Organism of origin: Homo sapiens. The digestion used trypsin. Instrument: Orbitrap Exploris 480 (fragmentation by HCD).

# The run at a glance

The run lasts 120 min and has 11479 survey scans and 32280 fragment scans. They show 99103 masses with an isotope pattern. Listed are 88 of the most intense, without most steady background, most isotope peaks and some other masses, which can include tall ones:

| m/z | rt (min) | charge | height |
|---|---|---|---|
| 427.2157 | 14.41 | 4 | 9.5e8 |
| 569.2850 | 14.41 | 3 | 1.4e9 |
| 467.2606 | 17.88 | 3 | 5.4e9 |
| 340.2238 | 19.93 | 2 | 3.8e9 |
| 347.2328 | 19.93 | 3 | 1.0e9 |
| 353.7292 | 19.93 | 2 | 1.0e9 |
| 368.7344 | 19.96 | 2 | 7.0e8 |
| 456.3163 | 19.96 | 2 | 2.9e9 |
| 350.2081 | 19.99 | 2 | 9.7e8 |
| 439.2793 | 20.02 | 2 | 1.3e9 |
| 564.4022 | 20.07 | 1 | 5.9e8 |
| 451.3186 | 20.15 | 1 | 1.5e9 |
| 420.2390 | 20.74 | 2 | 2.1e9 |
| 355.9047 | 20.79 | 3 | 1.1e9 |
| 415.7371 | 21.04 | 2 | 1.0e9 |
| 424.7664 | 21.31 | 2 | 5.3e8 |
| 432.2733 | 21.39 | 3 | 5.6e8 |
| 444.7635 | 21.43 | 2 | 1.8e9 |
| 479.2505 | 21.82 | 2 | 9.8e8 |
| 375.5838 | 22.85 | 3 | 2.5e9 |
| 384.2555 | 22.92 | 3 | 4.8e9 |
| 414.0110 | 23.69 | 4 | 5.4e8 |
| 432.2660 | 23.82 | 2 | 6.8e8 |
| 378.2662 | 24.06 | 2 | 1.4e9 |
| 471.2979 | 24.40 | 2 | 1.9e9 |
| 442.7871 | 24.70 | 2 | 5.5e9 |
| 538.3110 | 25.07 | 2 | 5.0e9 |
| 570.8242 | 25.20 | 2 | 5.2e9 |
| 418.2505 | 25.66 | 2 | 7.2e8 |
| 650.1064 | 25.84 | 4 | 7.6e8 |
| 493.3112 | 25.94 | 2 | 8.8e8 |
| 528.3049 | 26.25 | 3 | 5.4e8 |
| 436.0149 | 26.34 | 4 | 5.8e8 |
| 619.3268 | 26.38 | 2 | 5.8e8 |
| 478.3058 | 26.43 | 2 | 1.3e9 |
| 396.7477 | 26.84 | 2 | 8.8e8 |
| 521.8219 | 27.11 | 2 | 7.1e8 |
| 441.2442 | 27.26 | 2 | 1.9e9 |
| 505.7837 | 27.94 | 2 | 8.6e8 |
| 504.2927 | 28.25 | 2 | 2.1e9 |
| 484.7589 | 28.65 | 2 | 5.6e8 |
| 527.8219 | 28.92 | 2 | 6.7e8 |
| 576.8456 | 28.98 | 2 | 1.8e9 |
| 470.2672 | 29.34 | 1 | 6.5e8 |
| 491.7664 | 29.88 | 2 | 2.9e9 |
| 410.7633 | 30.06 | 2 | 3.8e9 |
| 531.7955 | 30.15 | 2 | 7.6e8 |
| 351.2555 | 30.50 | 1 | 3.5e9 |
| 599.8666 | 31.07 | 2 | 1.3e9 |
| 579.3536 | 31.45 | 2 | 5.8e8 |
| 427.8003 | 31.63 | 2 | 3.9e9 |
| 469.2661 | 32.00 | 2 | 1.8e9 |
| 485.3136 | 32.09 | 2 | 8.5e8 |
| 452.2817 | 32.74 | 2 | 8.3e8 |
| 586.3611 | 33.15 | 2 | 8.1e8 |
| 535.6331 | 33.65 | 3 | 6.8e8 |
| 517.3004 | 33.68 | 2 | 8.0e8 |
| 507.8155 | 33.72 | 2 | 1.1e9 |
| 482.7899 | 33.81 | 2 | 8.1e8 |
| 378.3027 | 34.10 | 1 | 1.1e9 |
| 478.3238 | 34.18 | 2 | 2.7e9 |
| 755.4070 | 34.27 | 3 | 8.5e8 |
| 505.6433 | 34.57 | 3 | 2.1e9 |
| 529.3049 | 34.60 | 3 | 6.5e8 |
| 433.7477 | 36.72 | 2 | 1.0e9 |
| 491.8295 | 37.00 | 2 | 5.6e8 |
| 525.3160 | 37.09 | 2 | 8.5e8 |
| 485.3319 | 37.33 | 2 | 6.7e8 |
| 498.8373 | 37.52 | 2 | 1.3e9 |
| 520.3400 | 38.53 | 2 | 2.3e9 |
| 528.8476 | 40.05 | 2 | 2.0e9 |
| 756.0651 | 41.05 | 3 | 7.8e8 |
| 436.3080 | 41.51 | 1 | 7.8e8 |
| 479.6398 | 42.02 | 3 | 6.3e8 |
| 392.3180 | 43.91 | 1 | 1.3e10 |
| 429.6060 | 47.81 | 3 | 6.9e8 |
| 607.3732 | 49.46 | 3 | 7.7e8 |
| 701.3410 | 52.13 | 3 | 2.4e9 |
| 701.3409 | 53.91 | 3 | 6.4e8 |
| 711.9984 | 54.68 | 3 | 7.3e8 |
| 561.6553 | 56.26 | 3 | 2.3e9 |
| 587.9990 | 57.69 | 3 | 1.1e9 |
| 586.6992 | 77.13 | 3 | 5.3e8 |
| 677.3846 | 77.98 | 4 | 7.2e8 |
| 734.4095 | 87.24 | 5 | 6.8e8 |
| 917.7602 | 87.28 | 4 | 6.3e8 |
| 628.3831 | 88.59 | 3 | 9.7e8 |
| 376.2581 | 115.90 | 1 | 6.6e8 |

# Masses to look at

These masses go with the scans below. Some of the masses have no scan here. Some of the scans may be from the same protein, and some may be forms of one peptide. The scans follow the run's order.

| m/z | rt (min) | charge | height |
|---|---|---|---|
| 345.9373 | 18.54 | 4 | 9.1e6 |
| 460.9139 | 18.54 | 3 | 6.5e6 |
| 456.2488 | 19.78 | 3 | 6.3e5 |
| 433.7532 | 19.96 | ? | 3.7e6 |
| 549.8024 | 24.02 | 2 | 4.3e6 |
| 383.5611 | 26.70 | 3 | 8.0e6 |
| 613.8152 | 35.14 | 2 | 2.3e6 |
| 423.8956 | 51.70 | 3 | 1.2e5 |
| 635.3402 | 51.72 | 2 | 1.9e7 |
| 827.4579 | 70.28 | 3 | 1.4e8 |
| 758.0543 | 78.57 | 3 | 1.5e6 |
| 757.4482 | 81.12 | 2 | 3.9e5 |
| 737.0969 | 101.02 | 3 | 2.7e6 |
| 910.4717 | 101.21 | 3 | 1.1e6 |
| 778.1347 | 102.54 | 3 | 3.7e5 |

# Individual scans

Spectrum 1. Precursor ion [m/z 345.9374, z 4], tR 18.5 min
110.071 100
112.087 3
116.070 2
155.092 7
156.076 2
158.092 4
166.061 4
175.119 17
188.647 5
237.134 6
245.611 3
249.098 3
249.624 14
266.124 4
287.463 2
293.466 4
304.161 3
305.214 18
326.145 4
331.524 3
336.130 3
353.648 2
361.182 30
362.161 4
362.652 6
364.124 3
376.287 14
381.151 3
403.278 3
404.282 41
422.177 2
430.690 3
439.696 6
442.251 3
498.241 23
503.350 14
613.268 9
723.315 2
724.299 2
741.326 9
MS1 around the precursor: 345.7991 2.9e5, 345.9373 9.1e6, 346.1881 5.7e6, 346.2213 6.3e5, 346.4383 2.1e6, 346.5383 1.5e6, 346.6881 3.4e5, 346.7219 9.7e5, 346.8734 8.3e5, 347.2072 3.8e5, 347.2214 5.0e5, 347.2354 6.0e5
Proposed sequence: [+304.2071]-VVHQN[+0.9840]HGER
Chance of being right: 98%
What each peak is: y1 = 175.119 | y2 = 304.161 | y3 = 361.182 | y4 = 498.241 | y4++ = 249.624 | y5 = 613.268 | y6 = 741.326 | y7++ = 439.696 | y7+++ = 293.466 | b1 = 404.282 | b2 = 503.350 | b5++ = 442.251 | y1-NH3 = 158.092 | y6-H2O = 723.315 | y6-NH3 = 724.299 | y6-H2O++ = 362.161 | y6-NH3++ = 362.652 | y7-H2O++ = 430.690 | a1 = 376.287 | internal-VH = 237.134 | internal-HQ = 266.124 | internal-HQN[+0.9840] = 381.151 | imm H = 110.071 | imm R-NH3 = 112.087 | tag ion = 305.214

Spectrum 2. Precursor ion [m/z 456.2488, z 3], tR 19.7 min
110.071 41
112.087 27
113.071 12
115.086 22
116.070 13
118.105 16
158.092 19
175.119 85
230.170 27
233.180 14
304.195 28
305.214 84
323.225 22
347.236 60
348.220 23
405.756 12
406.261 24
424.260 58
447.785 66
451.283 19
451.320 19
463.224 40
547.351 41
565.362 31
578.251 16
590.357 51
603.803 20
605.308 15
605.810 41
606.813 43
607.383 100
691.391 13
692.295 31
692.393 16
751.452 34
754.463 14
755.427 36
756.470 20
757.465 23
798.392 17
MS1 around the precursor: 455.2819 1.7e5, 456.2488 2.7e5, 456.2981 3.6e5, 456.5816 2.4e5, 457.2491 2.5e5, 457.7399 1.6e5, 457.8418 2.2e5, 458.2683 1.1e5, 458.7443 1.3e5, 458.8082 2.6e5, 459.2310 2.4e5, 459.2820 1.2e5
Proposed sequence: [+304.2071]-TLRNDNSSR
Chance of being right: 98%
What each peak is: y1 = 175.119 | y4 = 463.224 | y5 = 578.251 | y6 = 692.295 | b1 = 406.261 | y1-NH3 = 158.092 | imm R-NH3 = 112.087 | tag ion = 305.214

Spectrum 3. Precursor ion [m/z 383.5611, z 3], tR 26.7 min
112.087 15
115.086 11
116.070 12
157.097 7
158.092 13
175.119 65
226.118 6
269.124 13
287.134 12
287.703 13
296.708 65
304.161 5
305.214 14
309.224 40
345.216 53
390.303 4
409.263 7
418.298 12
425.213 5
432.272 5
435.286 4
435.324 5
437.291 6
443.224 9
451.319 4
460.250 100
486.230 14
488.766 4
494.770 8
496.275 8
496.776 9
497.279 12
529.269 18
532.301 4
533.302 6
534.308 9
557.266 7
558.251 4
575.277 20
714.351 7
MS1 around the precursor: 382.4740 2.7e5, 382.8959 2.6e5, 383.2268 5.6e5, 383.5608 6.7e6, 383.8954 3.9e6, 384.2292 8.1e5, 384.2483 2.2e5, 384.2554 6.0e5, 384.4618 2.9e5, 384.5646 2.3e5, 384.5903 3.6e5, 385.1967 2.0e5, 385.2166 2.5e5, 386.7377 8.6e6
Proposed sequence: [+304.2071]-LRDGVER
Chance of being right: 95%
What each peak is: y1 = 175.119 | y2 = 304.161 | y4 = 460.250 | y5 = 575.277 | b1 = 418.298 | b2++ = 287.703 | b3++ = 345.216 | y1-NH3 = 158.092 | y2-NH3 = 287.134 | y4-NH3 = 443.224 | y5-H2O = 557.266 | y5-NH3 = 558.251 | y6-NH3 = 714.351 | a1 = 390.303 | internal-GV = 157.097 | imm R-NH3 = 112.087 | tag ion = 305.214

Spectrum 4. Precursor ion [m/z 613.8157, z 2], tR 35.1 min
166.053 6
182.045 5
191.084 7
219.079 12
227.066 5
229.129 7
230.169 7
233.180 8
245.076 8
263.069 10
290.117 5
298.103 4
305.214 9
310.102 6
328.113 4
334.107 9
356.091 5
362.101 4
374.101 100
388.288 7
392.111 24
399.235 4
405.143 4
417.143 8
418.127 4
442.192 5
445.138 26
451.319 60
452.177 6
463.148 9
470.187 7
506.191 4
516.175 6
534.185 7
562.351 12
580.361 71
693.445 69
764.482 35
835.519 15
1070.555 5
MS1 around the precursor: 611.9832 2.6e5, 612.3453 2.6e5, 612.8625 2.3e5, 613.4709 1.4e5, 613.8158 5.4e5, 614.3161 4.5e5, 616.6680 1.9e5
Proposed sequence: EDM[+15.9949]AALEK[+304.2071]
Chance of being right: 99%
What each peak is: y1 = 451.319 | y2 = 580.361 | y3 = 693.445 | y4 = 764.482 | y5 = 835.519 | b2 = 245.076 | b3 = 392.111 | b4 = 463.148 | b5 = 534.185 | y2-H2O = 562.351 | b2-H2O = 227.066 | b3-CH4SO = 328.113 | b3-H2O = 374.101 | b4-H2O = 445.138 | b5-CH4SO = 470.187 | b5-H2O = 516.175 | a5 = 506.191 | internal-M[+15.9949]A-CO = 191.084 | internal-M[+15.9949]A = 219.079 | internal-DM[+15.9949] = 263.069 | internal-M[+15.9949]AA = 290.117 | internal-DM[+15.9949]A = 334.107 | internal-DM[+15.9949]AA = 405.143 | tag ion = 305.214

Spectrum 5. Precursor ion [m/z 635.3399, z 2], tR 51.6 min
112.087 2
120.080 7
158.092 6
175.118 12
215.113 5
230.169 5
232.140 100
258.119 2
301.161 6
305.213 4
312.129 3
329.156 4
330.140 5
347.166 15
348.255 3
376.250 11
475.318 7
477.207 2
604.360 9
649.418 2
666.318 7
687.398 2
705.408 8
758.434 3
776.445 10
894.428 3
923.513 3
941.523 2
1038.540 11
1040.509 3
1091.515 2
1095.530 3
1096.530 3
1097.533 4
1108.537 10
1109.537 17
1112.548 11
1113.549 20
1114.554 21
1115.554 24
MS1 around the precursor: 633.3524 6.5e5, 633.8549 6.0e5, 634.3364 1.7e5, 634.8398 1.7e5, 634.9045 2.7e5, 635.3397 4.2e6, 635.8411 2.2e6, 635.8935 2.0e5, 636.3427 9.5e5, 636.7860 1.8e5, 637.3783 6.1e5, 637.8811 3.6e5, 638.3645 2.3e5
Proposed sequence: [+304.2071]-AVETAFN[+0.9840]GR
Chance of being right: 99%
What each peak is: y1 = 175.118 | y2 = 232.140 | y3 = 347.166 | y6 = 666.318 | y8 = 894.428 | b1 = 376.250 | b2 = 475.318 | b3 = 604.360 | b4 = 705.408 | b5 = 776.445 | b6 = 923.513 | b7 = 1038.540 | y1-NH3 = 158.092 | y2-NH3 = 215.113 | y3-H2O = 329.156 | y3-NH3 = 330.140 | y4-NH3 = 477.207 | b4-H2O = 687.398 | b5-H2O = 758.434 | a1 = 348.255 | imm R-NH3 = 112.087 | imm F = 120.080 | tag ion = 305.213

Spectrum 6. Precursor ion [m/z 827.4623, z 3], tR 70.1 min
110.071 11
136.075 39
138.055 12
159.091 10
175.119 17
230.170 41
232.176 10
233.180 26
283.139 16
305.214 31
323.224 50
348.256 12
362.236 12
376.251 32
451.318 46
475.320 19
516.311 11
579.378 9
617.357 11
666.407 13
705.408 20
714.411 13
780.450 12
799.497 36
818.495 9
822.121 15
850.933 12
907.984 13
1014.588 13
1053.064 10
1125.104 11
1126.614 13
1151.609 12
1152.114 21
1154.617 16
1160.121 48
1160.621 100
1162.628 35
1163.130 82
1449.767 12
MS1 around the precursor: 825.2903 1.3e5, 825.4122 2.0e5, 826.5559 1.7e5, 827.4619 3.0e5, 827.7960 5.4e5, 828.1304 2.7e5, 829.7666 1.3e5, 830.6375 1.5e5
Proposed sequence: [+304.2071]-AVTELGRPVAESWNSQK[+304.2071]
Chance of being right: 99%
What each peak is: y1 = 451.318 | y2 = 579.378 | y3 = 666.407 | y4 = 780.450 | y10 = 1449.767 | y16++ = 1053.064 | b1 = 376.251 | b2 = 475.320 | b4 = 705.408 | b5 = 818.495 | b7++ = 516.311 | b11++ = 714.411 | b14++ = 907.984 | b7-NH3 = 1014.588 | a1 = 348.256 | imm W = 159.091 | tag ion = 305.214

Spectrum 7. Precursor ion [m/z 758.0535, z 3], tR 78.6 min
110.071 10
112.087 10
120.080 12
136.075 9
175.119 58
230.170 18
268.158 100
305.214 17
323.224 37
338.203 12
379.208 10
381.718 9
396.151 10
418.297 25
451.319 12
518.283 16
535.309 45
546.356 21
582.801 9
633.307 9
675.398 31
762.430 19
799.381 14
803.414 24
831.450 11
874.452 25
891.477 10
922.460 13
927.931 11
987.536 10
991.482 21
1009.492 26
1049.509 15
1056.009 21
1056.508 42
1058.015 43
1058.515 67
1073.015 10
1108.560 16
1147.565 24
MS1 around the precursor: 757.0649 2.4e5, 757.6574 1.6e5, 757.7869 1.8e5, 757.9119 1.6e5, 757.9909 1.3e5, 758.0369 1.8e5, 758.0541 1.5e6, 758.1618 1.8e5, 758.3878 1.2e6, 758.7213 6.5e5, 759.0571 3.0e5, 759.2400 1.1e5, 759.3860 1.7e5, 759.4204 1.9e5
Proposed sequence: [+304.2071]-LQESC[+57.0215]SVC[+57.0215]LAGLDGFRR
Chance of being right: 99%
What each peak is: y1 = 175.119 | y4 = 535.309 | y4++ = 268.158 | y8 = 891.477 | y10++ = 582.801 | y14++ = 799.381 | y16++ = 927.931 | b1 = 418.297 | b2 = 546.356 | b3 = 675.398 | b4 = 762.430 | b5 = 922.460 | b6 = 1009.492 | b7 = 1108.560 | y4-NH3 = 518.283 | y5-NH3 = 633.307 | y7-NH3 = 803.414 | y8-NH3 = 874.452 | y9-NH3 = 987.536 | y10-NH3 = 1147.565 | b6-H2O = 991.482 | imm R-NH3 = 112.087 | imm F = 120.080 | tag ion = 305.214

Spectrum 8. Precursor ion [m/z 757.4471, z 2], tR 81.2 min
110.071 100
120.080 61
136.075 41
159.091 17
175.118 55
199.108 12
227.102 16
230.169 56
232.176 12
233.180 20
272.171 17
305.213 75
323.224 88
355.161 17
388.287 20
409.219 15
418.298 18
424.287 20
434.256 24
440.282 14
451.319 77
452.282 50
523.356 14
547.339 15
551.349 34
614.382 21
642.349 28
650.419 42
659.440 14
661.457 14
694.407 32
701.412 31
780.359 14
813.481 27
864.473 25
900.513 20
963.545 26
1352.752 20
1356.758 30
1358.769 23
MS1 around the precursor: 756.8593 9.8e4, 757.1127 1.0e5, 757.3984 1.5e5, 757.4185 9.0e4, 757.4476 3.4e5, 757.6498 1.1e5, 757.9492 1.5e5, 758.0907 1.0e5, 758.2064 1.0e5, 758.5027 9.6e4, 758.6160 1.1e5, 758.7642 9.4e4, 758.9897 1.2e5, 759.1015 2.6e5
Proposed sequence: [+304.2071]-FVVYSYK[+304.2071]
Chance of being right: 99%
What each peak is: y1 = 451.319 | y2 = 614.382 | y3 = 701.412 | y4 = 864.473 | y5 = 963.545 | b1 = 452.282 | b2 = 551.349 | b3 = 650.419 | b4 = 813.481 | b5 = 900.513 | a1 = 424.287 | a2 = 523.356 | imm F = 120.080 | imm Y = 136.075 | tag ion = 305.213

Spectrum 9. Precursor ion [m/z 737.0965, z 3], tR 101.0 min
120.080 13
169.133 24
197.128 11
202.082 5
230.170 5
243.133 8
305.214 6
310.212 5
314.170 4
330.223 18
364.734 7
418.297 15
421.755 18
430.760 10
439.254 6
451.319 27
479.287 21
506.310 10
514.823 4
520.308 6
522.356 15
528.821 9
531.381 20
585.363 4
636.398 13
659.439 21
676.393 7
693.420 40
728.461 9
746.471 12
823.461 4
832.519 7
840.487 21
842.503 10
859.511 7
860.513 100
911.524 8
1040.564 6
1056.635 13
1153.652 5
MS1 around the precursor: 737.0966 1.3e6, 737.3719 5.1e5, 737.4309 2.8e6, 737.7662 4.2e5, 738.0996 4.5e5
Proposed sequence: [+304.2071]-LLQSNPVLEAFGNAK[+304.2071]
Chance of being right: 99%
What each peak is: y1 = 451.319 | y2 = 522.356 | y3 = 636.398 | y4 = 693.420 | y5 = 840.487 | y6 = 911.524 | y7 = 1040.564 | y8 = 1153.652 | b1 = 418.297 | b2 = 531.381 | b3 = 659.439 | b4 = 746.471 | b5 = 860.513 | b7 = 1056.635 | y4-NH3 = 676.393 | y5-NH3 = 823.461 | b4-H2O = 728.461 | b5-H2O = 842.503 | a5 = 832.519 | internal-PV-CO = 169.133 | internal-PV = 197.128 | internal-SN = 202.082 | internal-LE = 243.133 | internal-PVL = 310.212 | internal-LEA = 314.170 | internal-PVLE = 439.254 | imm F = 120.080 | tag ion = 305.214

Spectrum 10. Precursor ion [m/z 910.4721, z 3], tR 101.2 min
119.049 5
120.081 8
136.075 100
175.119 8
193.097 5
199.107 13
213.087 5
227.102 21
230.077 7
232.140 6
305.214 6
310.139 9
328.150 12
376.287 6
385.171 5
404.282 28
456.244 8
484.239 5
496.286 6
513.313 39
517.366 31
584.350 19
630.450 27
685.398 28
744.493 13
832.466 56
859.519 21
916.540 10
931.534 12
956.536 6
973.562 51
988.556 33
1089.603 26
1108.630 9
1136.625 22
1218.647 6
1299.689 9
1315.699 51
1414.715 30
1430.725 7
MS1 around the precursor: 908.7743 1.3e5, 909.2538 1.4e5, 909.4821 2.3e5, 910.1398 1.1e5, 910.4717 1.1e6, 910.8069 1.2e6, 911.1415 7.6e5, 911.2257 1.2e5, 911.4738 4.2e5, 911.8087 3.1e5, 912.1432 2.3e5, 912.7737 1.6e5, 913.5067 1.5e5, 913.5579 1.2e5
Proposed sequence: [+304.2071]-VLLNDGGYYDPETGVFTAPLAGR
Chance of being right: 99%
What each peak is: y1 = 175.119 | y2 = 232.140 | y5 = 513.313 | y6 = 584.350 | y7 = 685.398 | y8 = 832.466 | y9 = 931.534 | y10 = 988.556 | y11 = 1089.603 | y12 = 1218.647 | y13 = 1315.699 | y14 = 1430.725 | b1 = 404.282 | b2 = 517.366 | b3 = 630.450 | b4 = 744.493 | b5 = 859.519 | b6 = 916.540 | b7 = 973.562 | b8 = 1136.625 | b9 = 1299.689 | b10 = 1414.715 | y5-NH3 = 496.286 | b7-NH3 = 956.536 | a1 = 376.287 | a8 = 1108.630 | internal-PE-CO = 199.107 | internal-DP = 213.087 | internal-PE = 227.102 | internal-ND = 230.077 | internal-PET-H2O = 310.139 | internal-PET = 328.150 | internal-PETG = 385.171 | internal-LLND = 456.244 | internal-PETGV = 484.239 | imm F = 120.081 | imm Y = 136.075 | tag ion = 305.214

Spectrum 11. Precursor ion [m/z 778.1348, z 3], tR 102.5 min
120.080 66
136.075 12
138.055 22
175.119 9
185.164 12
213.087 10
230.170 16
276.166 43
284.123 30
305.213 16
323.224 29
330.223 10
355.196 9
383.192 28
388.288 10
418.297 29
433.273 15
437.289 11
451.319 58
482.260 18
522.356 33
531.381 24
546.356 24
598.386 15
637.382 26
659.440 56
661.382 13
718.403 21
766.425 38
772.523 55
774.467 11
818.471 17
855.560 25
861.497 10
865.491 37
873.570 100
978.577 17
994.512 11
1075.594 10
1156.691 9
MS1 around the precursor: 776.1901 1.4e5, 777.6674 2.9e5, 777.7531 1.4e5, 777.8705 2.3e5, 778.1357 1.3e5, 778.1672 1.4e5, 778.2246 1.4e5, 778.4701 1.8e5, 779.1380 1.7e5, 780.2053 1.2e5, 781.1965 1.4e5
Proposed sequence: [+304.2071]-QLLLTPN[+0.9840]AVVIVEDAK[+304.2071]
Chance of being right: 95%
What each peak is: y1 = 451.319 | y2 = 522.356 | y3 = 637.382 | y4 = 766.425 | y5 = 865.491 | y6 = 978.577 | b1 = 433.273 | b2 = 546.356 | b3 = 659.440 | b4 = 772.523 | b5 = 873.570 | b8 = 1156.691 | b5-H2O = 855.560 | internal-PN[+0.9840] = 213.087 | internal-PN[+0.9840]A = 284.123 | internal-PN[+0.9840]AV = 383.192 | internal-PN[+0.9840]AVV = 482.260 | tag ion = 305.213

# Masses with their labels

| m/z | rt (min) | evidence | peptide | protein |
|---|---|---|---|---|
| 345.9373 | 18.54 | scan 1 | [+304.2071]-VVHQN[+0.9840]HGER | MYO1C |
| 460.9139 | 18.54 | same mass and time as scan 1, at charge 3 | [+304.2071]-VVHQN[+0.9840]HGER | MYO1C |
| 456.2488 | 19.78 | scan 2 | [+304.2071]-TLRNDNSSR | MYO1C (or a close relative) |
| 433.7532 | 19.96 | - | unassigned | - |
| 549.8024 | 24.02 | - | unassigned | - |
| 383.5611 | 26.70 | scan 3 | [+304.2071]-LRDGVER | EMILIN1 |
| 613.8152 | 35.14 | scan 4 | EDM[+15.9949]AALEK[+304.2071] | TUBA1B (or a close relative) |
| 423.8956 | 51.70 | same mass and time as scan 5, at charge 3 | [+304.2071]-AVETAFN[+0.9840]GR | EMILIN1 |
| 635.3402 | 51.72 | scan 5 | [+304.2071]-AVETAFN[+0.9840]GR | EMILIN1 |
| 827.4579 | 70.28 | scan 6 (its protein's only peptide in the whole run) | [+304.2071]-AVTELGRPVAESWNSQK[+304.2071] | HLA-DRB3 (rests on one peptide) |
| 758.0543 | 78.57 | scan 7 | [+304.2071]-LQESC[+57.0215]SVC[+57.0215]LAGLDGFRR | EMILIN1 |
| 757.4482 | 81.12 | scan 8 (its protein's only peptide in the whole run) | [+304.2071]-FVVYSYK[+304.2071] | GMFG (rests on one peptide) |
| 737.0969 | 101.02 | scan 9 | [+304.2071]-LLQSNPVLEAFGNAK[+304.2071] | MYO1C (or a close relative) |
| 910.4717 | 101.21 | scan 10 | [+304.2071]-VLLNDGGYYDPETGVFTAPLAGR | EMILIN1 |
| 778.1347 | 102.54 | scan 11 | [+304.2071]-QLLLTPN[+0.9840]AVVIVEDAK[+304.2071] | MYO1C |

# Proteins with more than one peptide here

- Scans 1, 2, 9 and 11: 4 peptides of Unconventional myosin-Ic (MYO1C, O00159). These scans cover residues 174-197, 227-235 and 939-954 of its 1063 residues. 2 of the peptides could also come from a close relative.
- Scans 3, 5, 7 and 10: 4 peptides of EMILIN-1 (EMILIN1, Q9Y6C2). These scans cover residues 213-221, 298-314, 595-601 and 892-914 of its 1016 residues.